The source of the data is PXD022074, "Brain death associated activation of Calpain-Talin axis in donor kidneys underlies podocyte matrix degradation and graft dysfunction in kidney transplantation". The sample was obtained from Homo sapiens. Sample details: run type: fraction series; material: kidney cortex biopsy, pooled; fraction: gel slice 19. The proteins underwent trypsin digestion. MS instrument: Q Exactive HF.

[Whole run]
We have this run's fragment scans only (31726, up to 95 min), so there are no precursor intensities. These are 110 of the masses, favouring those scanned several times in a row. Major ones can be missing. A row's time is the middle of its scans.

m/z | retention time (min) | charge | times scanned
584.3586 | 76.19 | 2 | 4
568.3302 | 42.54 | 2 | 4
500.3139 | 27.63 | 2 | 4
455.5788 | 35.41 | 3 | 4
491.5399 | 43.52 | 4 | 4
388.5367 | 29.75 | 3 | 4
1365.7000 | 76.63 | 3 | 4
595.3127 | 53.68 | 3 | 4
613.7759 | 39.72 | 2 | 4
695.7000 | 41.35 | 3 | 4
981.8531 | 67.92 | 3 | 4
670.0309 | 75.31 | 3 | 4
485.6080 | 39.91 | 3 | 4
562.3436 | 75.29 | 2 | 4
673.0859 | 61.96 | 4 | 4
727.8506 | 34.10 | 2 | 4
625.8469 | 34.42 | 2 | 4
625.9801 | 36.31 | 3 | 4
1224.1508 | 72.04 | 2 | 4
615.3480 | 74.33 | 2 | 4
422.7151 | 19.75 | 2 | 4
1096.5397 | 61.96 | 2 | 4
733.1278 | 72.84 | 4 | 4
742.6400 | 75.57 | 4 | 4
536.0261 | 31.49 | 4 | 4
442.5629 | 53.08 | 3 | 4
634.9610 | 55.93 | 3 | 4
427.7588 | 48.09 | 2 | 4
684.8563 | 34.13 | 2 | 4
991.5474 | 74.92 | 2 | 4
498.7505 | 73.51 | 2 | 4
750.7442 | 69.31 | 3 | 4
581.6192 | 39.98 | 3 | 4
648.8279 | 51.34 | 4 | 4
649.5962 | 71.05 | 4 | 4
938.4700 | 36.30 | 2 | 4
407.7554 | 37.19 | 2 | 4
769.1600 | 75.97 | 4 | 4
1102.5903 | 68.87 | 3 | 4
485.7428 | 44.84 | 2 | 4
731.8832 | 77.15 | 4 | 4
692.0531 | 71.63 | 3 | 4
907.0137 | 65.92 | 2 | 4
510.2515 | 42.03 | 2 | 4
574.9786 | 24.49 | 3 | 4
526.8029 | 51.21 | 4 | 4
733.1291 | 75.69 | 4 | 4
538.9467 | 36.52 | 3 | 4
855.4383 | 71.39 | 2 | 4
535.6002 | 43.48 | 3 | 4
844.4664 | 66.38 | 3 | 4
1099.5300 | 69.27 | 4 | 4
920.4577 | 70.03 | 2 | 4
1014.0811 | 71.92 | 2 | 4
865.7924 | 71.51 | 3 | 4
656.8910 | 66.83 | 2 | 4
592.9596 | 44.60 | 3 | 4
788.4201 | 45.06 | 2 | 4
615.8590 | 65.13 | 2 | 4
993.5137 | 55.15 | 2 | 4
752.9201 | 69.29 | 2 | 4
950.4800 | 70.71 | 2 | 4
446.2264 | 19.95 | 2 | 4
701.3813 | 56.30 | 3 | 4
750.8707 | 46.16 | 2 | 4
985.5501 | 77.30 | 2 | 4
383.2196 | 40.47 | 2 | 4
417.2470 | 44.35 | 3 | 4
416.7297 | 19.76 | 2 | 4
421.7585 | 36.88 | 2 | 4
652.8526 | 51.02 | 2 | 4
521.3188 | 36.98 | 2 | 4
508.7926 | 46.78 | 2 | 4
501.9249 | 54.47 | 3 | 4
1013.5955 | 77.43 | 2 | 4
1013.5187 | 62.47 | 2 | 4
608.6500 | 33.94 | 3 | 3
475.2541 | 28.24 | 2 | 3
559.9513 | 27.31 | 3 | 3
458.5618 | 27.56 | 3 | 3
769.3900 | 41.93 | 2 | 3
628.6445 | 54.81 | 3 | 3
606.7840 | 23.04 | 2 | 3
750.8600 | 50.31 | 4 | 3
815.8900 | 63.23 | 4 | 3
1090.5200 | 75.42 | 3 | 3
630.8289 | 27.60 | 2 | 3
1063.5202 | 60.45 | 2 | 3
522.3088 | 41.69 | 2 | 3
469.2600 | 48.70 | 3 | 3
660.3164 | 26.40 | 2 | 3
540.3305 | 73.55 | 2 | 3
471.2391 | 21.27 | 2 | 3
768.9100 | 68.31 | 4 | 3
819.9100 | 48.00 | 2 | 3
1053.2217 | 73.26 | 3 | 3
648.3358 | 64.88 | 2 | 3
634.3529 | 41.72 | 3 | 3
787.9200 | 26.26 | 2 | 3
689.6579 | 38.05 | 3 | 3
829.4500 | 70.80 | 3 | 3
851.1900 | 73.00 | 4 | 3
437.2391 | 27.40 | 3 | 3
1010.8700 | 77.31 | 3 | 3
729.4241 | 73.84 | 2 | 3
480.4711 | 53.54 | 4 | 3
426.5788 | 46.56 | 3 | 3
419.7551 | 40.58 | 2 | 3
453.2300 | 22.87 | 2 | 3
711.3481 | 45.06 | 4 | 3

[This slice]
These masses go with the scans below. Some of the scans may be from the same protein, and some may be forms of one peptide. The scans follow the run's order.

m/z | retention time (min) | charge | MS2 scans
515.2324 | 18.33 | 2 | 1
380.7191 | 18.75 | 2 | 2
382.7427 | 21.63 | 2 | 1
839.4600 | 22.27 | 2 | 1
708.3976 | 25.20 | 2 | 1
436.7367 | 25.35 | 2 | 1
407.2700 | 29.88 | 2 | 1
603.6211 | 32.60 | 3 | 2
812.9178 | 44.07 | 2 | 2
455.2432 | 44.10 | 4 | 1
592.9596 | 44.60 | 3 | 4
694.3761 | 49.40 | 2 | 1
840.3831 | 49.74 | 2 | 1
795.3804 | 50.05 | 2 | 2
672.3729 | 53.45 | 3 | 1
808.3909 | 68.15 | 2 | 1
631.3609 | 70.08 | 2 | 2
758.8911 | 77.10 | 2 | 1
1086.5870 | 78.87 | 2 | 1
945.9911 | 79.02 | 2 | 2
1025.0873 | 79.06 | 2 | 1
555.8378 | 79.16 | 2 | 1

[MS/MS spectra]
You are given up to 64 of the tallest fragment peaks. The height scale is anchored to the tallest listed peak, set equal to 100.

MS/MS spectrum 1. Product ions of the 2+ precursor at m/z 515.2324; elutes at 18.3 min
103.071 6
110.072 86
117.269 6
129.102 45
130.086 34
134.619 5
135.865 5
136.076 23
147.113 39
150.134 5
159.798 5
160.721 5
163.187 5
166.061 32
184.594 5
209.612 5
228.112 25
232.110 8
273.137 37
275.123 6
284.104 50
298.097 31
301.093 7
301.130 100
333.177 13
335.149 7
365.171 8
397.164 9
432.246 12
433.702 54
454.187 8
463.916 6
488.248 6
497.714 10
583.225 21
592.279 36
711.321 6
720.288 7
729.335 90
Assignment: YHHC[+57.0215]VGEK - confident
From: 5'(3')-deoxyribonucleotidase, cytosolic type (NT5C, Q8TCD5)
Annotation:
110.072 H immonium
129.102 y1-H2O
130.086 y1-NH3
136.076 Y immonium
147.113 y1
273.137 a2
275.123 internal HH
298.097 internal HC[+57.0215]
301.130 b2
333.177 y3
365.171 y6++
397.164 internal HC[+57.0215]V
432.246 y4
433.702 y7++
454.187 internal HC[+57.0215]VG
592.279 y5
711.321 y6-H2O
729.335 y6

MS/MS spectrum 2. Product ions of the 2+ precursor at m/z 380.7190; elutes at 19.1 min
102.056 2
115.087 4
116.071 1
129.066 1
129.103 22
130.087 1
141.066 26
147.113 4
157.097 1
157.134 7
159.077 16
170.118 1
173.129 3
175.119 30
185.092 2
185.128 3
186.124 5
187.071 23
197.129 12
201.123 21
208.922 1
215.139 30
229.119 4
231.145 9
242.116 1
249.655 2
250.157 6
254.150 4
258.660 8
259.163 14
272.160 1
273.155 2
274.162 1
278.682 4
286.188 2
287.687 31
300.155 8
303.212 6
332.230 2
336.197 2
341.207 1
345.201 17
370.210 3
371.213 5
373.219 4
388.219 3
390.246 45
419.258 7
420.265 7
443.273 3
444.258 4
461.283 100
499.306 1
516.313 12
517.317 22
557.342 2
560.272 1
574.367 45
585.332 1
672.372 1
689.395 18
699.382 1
Assignment: ADLASKR - confident
From: Ras-related protein Rab-5C (RAB5C, P51148)
Annotation:
157.134 internal LA-CO
159.077 a2
175.119 y1
185.128 internal LA
187.071 b2
201.123 internal DL-CO
229.119 internal DL
231.145 y4++
272.160 a3
278.682 y5-H2O++
286.188 y2-NH3
287.687 y5++
300.155 b3
303.212 y2
336.197 y6-H2O++
345.201 y6++
373.219 y3-NH3
390.246 y3
443.273 y4-H2O
444.258 y4-NH3
461.283 y4
557.342 y5-NH3
574.367 y5
672.372 y6-NH3
689.395 y6

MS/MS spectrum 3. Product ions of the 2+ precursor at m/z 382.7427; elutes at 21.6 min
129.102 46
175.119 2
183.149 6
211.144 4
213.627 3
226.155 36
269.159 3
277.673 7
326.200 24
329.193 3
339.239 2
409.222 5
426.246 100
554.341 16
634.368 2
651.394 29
Assignment: IPKPGPR - confident
From: NADH dehydrogenase [ubiquinone] flavoprotein 2, mitochondrial (NDUFV2, P19404)
Annotation:
175.119 y1
183.149 a2
211.144 b2
213.627 y4++
226.155 internal PK
269.159 y5-NH3++
277.673 y5++
326.200 y6++
329.193 y3
339.239 b3
409.222 y4-NH3
426.246 y4
554.341 y5
634.368 y6-NH3
651.394 y6

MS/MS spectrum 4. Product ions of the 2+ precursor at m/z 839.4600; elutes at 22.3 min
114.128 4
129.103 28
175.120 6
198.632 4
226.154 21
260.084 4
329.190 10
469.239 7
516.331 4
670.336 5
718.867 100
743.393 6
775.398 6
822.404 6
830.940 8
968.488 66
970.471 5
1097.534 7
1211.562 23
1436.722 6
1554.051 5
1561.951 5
Assignment: KLPKNEPQNATGAPGR - probable
From: Ras-related protein Rab-5C (RAB5C, P51148)
Annotation:
175.120 y1
226.154 internal PK
329.190 y3
469.239 internal PKNE
670.336 y13++
718.867 y14++
743.393 y8
775.398 y15++
830.940 precursor-NH3++
968.488 y10
1097.534 y11
1211.562 y12
1436.722 y14

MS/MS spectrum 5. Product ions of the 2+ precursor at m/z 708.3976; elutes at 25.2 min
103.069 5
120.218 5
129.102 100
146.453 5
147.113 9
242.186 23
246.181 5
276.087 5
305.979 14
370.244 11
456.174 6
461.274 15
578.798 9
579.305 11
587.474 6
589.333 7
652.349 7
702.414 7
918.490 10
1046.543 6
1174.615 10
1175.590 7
Assignment: LKQQSELQSQVK - confident
From: Isoform 2 of Nebulette (NEBL, O76041-2)
Annotation:
129.102 y1-H2O
147.113 y1
242.186 b2
246.181 y2
370.244 b3
461.274 y4
578.798 y10-H2O++
579.305 y10-H2O++ iso1
589.333 y5
702.414 y6
918.490 y8
1046.543 y9
1174.615 y10

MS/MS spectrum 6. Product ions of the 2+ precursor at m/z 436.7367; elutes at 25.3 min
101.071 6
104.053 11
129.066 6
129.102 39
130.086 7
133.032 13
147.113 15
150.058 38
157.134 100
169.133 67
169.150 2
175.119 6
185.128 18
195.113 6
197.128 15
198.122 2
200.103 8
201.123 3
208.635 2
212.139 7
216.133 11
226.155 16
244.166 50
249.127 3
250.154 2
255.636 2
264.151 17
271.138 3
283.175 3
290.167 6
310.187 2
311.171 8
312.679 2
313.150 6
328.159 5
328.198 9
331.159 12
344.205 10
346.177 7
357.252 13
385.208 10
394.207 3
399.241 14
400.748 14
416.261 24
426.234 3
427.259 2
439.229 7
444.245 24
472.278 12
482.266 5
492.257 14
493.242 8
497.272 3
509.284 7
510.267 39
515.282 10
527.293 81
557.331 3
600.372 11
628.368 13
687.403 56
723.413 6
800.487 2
Assignment: KAQAQPVM - confident
From: ATP synthase peripheral stalk subunit b, mitochondrial (ATP5PB, P24539)
Annotation:
101.071 Q immonium
104.053 M immonium
150.058 y1
249.127 y2
255.636 b5-NH3++
264.151 b5++
271.138 internal AQA
310.187 b3-H2O
311.171 b3-NH3
312.679 b6++
328.159 internal QAQ
328.198 b3
346.177 y3
509.284 b5-H2O
510.267 b5-NH3
527.293 b5
723.413 b7

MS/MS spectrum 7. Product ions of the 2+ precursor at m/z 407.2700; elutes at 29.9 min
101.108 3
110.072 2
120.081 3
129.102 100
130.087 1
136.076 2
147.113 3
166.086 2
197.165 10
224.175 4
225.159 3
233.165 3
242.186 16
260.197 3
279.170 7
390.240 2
Assignment: KPAKKNK - possible
From: Survival motor neuron protein (SMN1, Q16637), if the peptide is right
Annotation:
101.108 a1
129.102 y1-H2O
130.087 y1-NH3
147.113 y1

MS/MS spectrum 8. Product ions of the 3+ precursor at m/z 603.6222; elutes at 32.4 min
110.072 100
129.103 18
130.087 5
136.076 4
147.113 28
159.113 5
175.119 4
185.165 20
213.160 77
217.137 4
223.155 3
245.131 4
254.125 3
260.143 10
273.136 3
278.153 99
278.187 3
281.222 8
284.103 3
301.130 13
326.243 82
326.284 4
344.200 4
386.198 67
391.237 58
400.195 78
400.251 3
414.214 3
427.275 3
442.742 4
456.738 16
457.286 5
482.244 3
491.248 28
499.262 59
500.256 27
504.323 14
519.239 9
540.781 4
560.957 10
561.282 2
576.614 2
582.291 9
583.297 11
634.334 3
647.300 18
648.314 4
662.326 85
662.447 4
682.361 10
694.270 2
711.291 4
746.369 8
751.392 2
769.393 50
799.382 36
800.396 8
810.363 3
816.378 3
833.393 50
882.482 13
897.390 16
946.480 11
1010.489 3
Assignment: NRLDYHISVQNM[+15.9949]M[+15.9949]R - confident
From: ATP synthase peripheral stalk subunit b, mitochondrial (ATP5PB, P24539)
Annotation:
110.072 H immonium
136.076 Y immonium
175.119 y1
254.125 b2-NH3
400.195 b6++
414.214 internal YHI
456.738 b7++
491.248 b8-H2O++
499.262 b4
500.256 b8++
540.781 b9-H2O++
582.291 precursor-CH4SO+++
634.334 a5
662.326 b5
694.270 y5-NH3
711.291 y5
799.382 b6
810.363 y6
833.393 y7-CH4SO
897.390 y7
946.480 y8-CH4SO

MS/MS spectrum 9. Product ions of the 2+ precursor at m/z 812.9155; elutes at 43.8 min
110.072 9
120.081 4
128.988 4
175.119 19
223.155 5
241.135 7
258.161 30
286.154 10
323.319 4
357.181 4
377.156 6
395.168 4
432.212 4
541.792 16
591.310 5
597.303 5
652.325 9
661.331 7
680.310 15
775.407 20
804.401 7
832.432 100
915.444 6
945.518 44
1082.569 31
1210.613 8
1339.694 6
Assignment: WVEQHLGPQFVER - confident
From: 5'(3')-deoxyribonucleotidase, cytosolic type (NT5C, Q8TCD5)
Annotation:
110.072 H immonium
120.081 F immonium
175.119 y1
258.161 a2
286.154 b2
377.156 internal EQH-H2O
395.168 internal EQH
541.792 y9++
597.303 y10-NH3++
652.325 b11-H2O++
661.331 b11++
680.310 b5
775.407 y6
804.401 precursor-NH3++
832.432 y7
945.518 y8
1082.569 y9
1210.613 y10
1339.694 y11

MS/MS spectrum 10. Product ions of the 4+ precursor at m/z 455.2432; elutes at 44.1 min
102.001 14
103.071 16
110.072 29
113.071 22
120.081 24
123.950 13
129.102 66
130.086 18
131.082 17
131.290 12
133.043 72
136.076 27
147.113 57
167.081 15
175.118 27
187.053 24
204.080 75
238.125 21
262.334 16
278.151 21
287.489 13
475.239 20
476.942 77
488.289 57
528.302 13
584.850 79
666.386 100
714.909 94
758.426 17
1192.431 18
Assignment: C[+57.0215]AASPYLRPLTLHYR - confident
From: Uridine diphosphate glucose pyrophosphatase NUDT14 (NUDT14, O95848)
Annotation:
110.072 H immonium
133.043 a1
136.076 Y immonium
175.118 y1
204.080 a2
238.125 y3++
475.239 y3
476.942 y11+++
528.302 y8++
584.850 y9++
666.386 y10++
714.909 y11++
758.426 y12++

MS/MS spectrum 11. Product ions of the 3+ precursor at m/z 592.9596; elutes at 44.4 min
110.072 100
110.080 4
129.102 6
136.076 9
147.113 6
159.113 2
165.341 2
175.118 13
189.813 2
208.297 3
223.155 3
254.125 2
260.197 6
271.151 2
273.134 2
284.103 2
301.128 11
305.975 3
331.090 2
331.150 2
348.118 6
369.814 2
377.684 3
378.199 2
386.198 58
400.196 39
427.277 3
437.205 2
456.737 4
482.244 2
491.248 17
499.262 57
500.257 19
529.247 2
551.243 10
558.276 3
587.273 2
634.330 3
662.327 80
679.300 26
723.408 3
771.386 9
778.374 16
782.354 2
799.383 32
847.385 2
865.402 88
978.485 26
Against scan 8, the neutral mass is about 31.99 Da lighter. Recurring here: that scan's b4, b5, b6, b6++, b7++, b8++ and y1. Shifted by that mass: that scan's y5 to 679.300, y6 to 778.374, y7 to 865.402.
Assignment: NRLDYHISVQNMMR - confident
From: ATP synthase peripheral stalk subunit b, mitochondrial (ATP5PB, P24539)
Annotation:
110.072 H immonium
136.076 Y immonium
175.118 y1
254.125 b2-NH3
271.151 b2
273.134 internal YH-CO
301.128 internal YH
400.196 b6++
437.205 y3
456.737 b7++
491.248 b8-H2O++
499.262 b4
500.257 b8++
551.243 y4
558.276 y9++
634.330 a5
662.327 b5
679.300 y5
771.386 a6
778.374 y6
782.354 b6-NH3
799.383 b6
847.385 y7-H2O
865.402 y7
978.485 y8

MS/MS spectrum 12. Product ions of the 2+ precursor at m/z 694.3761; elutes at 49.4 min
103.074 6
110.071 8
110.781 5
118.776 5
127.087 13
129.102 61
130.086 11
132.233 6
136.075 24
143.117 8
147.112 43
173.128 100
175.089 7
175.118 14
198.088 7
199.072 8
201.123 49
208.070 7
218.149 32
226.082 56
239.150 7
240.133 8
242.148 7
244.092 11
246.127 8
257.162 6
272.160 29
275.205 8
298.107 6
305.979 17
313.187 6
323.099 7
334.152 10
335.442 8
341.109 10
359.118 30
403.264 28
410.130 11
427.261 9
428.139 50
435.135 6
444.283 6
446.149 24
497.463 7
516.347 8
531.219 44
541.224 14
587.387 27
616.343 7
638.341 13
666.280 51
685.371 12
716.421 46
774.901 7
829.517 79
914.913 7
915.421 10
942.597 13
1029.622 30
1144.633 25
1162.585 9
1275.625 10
Assignment: [+42.0106]-NSDSILEAIQKK - probable
From: NADH dehydrogenase [ubiquinone] flavoprotein 2, mitochondrial (NDUFV2, P19404)
Annotation:
129.102 y1-H2O
130.086 y1-NH3
147.112 y1
173.128 internal SI-CO
201.123 internal SI
226.082 b2-H2O
242.148 internal IQ
244.092 b2
257.162 internal QK
275.205 y2
313.187 internal AIQ
341.109 b3-H2O
359.118 b3
403.264 y3
428.139 b4-H2O
446.149 b4
516.347 y4
541.224 b5-H2O
587.387 y5
616.343 y11++
685.371 precursor-H2O++
716.421 y6
829.517 y7
942.597 y8
1029.622 y9

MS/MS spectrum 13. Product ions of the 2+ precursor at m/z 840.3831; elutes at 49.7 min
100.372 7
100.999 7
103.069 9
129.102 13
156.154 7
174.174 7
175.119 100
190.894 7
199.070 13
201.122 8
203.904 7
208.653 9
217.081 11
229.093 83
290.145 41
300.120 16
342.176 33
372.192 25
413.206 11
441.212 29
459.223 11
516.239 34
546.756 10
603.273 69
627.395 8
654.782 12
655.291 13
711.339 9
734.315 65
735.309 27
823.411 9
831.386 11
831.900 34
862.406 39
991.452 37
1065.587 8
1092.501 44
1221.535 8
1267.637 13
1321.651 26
Assignment: [-17.0265]-QFLSETEKMSPEDR - confident
From: Ubiquitin carboxyl-terminal hydrolase isozyme L1 (UCHL1, P09936)
Annotation:
175.119 y1
199.070 internal SE-H2O
201.122 internal LS
217.081 internal SE
290.145 y2
372.192 b3
441.212 b4-H2O
459.223 b4
516.239 y4
546.756 y9++
603.273 y5
654.782 y11++
711.339 y12++
734.315 y6
831.386 precursor-H2O++
862.406 y7
991.452 y8
1092.501 y9
1221.535 y10

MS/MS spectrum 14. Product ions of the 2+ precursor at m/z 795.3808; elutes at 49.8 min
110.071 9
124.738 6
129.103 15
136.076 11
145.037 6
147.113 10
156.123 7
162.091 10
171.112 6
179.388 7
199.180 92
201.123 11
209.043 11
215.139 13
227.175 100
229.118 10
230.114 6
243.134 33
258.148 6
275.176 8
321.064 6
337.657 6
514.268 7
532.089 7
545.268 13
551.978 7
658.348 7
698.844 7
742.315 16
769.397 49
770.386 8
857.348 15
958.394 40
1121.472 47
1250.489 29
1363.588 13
Assignment: LLLEYTDSSYEEK - confident
From: Glutathione S-transferase Mu 1 (GSTM1, P09488) (or a close relative)
Annotation:
129.103 y1-H2O
136.076 Y immonium
147.113 y1
199.180 a2
215.139 internal LE-CO
227.175 b2
243.134 internal LE
258.148 y2-H2O
742.315 y6
857.348 y7
958.394 y8
1121.472 y9
1250.489 y10
1363.588 y11

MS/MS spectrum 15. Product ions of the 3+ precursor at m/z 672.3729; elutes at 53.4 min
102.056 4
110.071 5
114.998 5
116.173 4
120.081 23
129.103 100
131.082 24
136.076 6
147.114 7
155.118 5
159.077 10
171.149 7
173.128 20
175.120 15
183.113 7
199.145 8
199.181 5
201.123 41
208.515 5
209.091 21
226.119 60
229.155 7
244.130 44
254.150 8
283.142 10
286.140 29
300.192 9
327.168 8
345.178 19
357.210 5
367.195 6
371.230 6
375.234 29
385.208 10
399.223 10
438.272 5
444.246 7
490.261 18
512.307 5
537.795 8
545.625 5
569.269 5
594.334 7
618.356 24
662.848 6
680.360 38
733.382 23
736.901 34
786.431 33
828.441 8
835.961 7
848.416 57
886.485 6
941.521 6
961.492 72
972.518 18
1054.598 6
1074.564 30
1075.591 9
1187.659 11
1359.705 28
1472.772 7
Assignment: DKTVVLGDLLIDDKDTVR - confident
From: 5'(3')-deoxyribonucleotidase, cytosolic type (NT5C, Q8TCD5)
Annotation:
171.149 internal VV-CO
173.128 internal TV-CO
175.120 y1
183.113 internal TV-H2O
199.145 internal VV
201.123 internal TV
226.119 b2-H2O
244.130 b2
286.140 internal LGD
300.192 internal TVV
327.168 b3-H2O
345.178 b3
357.210 b7++
367.195 y6++
375.234 y3
385.208 internal VLGD
399.223 internal LGDL
444.246 b4
490.261 y4
537.795 y9++
594.334 y10++
618.356 y5
680.360 y12++
733.382 y6
736.901 y13++
786.431 y14++
828.441 b8
835.961 y15++
848.416 y7
886.485 y16++
941.521 b9
961.492 y8
1054.598 b10
1074.564 y9
1187.659 y10
1359.705 y12
1472.772 y13

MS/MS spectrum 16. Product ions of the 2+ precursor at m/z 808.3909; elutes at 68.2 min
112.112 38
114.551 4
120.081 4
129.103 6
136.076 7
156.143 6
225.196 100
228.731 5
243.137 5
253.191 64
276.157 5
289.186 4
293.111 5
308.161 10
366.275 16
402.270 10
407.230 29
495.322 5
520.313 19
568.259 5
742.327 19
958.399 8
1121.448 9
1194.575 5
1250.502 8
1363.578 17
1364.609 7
Compared with scan 14, this peptide measures about 26.02 Da heavier. Shared peaks include that scan's y6, y8, y9, y10 and y11. Moved by the same mass: scan 14's b2 to 253.191.
Assignment: [+26.0157]-LLLEYTDSSYEEK - probable
From: Glutathione S-transferase Mu 1 (GSTM1, P09488) (or a close relative)
Annotation:
112.112 a1
129.103 y1-H2O
136.076 Y immonium
225.196 a2
253.191 b2
276.157 y2
293.111 internal EY
366.275 b3
495.322 b4
568.259 y4
742.327 y6
958.399 y8
1121.448 y9
1250.502 y10
1363.578 y11

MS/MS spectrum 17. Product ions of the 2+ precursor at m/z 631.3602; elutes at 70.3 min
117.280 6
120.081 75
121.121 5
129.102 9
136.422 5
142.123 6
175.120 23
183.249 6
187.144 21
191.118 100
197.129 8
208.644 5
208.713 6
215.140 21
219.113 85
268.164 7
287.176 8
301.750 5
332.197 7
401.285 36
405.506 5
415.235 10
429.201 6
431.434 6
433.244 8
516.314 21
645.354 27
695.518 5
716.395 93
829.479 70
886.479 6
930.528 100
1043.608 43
Assignment: AFLTLAEDILR - confident
From: Ras-related protein Rab-10 (RAB10, P61026)
Annotation:
120.081 F immonium
175.120 y1
187.144 internal LT-CO
191.118 a2
197.129 internal LT-H2O
215.140 internal LT
219.113 b2
332.197 b3
401.285 y3
429.201 internal LAED
433.244 b4
516.314 y4
645.354 y5
716.395 y6
829.479 y7
930.528 y8
1043.608 y9

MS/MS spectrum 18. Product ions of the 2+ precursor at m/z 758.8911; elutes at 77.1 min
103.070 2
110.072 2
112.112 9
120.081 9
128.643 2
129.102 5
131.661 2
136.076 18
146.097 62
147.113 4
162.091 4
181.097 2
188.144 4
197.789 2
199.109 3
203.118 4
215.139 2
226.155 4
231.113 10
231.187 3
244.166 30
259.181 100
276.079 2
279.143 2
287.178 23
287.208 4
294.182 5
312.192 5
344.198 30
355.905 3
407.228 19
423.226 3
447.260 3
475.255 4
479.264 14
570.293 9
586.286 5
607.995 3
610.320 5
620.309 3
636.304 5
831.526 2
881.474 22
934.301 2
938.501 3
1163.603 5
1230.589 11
Assignment: [+26.0157]-LFGYEPTIYYPK - probable
From: NAD(P)H-hydrate epimerase (NAXE, Q8NCW5)
Annotation:
112.112 a1
120.081 F immonium
129.102 y1-H2O
136.076 Y immonium
147.113 y1
181.097 internal PT-H2O
199.109 internal PT
215.139 internal TI
226.155 y2-H2O
244.166 y2
259.181 a2
287.178 b2
294.182 internal PTI-H2O
312.192 internal PTI
344.198 b3
407.228 y3
475.255 internal PTIY
570.293 y4
636.304 b5
881.474 y7

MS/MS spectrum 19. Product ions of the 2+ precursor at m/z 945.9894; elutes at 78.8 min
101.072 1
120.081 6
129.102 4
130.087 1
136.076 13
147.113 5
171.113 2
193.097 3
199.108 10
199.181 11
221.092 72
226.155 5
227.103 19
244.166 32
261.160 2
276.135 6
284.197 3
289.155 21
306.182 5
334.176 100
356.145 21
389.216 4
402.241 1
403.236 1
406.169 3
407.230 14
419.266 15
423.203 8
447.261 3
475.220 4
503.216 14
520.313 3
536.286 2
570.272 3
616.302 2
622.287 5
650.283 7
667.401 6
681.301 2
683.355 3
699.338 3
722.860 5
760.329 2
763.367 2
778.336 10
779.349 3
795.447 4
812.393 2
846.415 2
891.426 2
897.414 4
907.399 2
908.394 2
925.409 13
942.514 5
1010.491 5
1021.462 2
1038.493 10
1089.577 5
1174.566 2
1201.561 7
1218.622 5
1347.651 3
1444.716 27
Assignment: YGLIPEEFFQFLYPK - confident
From: ATP synthase peripheral stalk subunit b, mitochondrial (ATP5PB, P24539)
Annotation:
101.072 Q immonium
120.081 F immonium
129.102 y1-H2O
130.087 y1-NH3
136.076 Y immonium
147.113 y1
171.113 internal GL
193.097 a2
199.108 internal PE-CO
221.092 b2
226.155 y2-H2O
227.103 internal PE
244.166 y2
261.160 internal FL
276.135 internal FQ
284.197 internal GLI
306.182 a3
334.176 b3
356.145 internal PEE
389.216 y3-H2O
407.230 y3
419.266 a4
423.203 internal FFQ
447.261 b4
503.216 internal PEEF
520.313 y4
536.286 internal FQFL
570.272 internal FFQF
650.283 internal PEEFF
722.860 y11++
778.336 internal PEEFFQ
795.447 y6
942.514 y7
1089.577 y8
1218.622 y9
1444.716 y11

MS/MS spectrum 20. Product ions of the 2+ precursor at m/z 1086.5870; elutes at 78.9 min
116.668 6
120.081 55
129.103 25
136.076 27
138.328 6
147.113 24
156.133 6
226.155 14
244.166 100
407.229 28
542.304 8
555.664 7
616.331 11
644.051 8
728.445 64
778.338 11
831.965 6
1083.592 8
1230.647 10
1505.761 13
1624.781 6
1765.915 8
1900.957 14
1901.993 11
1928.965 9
Assignment: unidentified

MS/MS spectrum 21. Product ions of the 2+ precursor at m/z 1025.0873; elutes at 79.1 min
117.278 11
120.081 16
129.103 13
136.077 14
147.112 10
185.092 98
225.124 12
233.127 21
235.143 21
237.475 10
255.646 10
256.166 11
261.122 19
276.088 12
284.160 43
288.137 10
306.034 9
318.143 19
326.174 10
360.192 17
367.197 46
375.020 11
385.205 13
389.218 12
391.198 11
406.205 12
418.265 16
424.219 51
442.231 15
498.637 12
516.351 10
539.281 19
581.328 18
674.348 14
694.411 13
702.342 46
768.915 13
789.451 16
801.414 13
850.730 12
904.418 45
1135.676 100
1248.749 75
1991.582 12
Assignment: [+26.0157]-TGVTGPYVLGTGLILYALSK - probable
From: ATP synthase peripheral stalk subunit b, mitochondrial (ATP5PB, P24539)
Annotation:
129.103 y1-H2O
136.077 Y immonium
147.112 y1
185.092 b2
233.127 internal PY-CO
256.166 a3
261.122 internal PY
284.160 b3
318.143 internal GPY
360.192 internal PYV
367.197 b4-H2O
385.205 b4
418.265 y4
424.219 b5-H2O
442.231 b5
539.281 b6
581.328 y5
674.348 a7
694.411 y6
702.342 b7
801.414 b8
1135.676 y11
1248.749 y12

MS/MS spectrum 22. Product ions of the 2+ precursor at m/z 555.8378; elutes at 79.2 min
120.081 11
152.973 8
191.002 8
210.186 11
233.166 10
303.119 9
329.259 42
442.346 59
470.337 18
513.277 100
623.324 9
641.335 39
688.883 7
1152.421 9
Assignment: LNREQLLPK - likely
From: BRCA1-associated RING domain protein 1 (BARD1, Q99728), if the peptide is right
Annotation:
470.337 y4
513.277 b4
623.324 b5-H2O
641.335 b5

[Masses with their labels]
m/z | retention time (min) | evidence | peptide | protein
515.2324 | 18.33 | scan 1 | YHHC[+57.0215]VGEK | NT5C
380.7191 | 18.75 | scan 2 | ADLASKR | RAB5C
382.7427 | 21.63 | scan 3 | IPKPGPR | NDUFV2
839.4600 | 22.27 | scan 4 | KLPKNEPQNATGAPGR | RAB5C
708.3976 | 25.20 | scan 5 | LKQQSELQSQVK | NEBL
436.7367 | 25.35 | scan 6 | KAQAQPVM | ATP5PB
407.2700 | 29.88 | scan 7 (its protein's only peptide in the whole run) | KPAKKNK (uncertain) | SMN1, if the peptide is right (rests on one peptide)
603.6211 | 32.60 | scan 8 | NRLDYHISVQNM[+15.9949]M[+15.9949]R | ATP5PB
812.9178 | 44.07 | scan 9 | WVEQHLGPQFVER | NT5C
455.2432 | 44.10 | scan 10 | C[+57.0215]AASPYLRPLTLHYR | NUDT14
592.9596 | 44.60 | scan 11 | NRLDYHISVQNMMR | ATP5PB
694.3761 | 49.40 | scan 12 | [+42.0106]-NSDSILEAIQKK | NDUFV2
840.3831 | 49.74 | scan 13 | [-17.0265]-QFLSETEKMSPEDR | UCHL1
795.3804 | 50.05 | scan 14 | LLLEYTDSSYEEK | GSTM1 (or a close relative)
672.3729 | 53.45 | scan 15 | DKTVVLGDLLIDDKDTVR | NT5C
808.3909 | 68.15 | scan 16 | [+26.0157]-LLLEYTDSSYEEK | GSTM1 (or a close relative)
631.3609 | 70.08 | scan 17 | AFLTLAEDILR | RAB10
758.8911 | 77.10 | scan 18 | [+26.0157]-LFGYEPTIYYPK | NAXE
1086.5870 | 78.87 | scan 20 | unknown | -
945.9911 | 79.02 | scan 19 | YGLIPEEFFQFLYPK | ATP5PB
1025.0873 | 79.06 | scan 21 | [+26.0157]-TGVTGPYVLGTGLILYALSK | ATP5PB
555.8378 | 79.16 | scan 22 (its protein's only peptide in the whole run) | LNREQLLPK (uncertain) | BARD1, if the peptide is right (rests on one peptide)

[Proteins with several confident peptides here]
- Scans 1, 9 and 15: 3 peptides of 5'(3')-deoxyribonucleotidase, cytosolic type (NT5C, Q8TCD5). These scans cover residues 105-112, 115-127 and 133-150 of its 201 residues.
- Scans 2 and 4: 2 peptides of Ras-related protein Rab-5C (RAB5C, P51148). These scans cover residues 136-142 and 181-196 of its 216 residues.
- Scans 3 and 12: 2 peptides of NADH dehydrogenase [ubiquinone] flavoprotein 2, mitochondrial (NDUFV2, P19404). These scans cover residues 144-155 and 213-219 of its 249 residues.
- Scans 6, 8, 11, 19 and 21: 4 peptides of ATP synthase peripheral stalk subunit b, mitochondrial (ATP5PB, P24539). These scans cover residues 56-90, 195-208 and 249-256 of its 256 residues.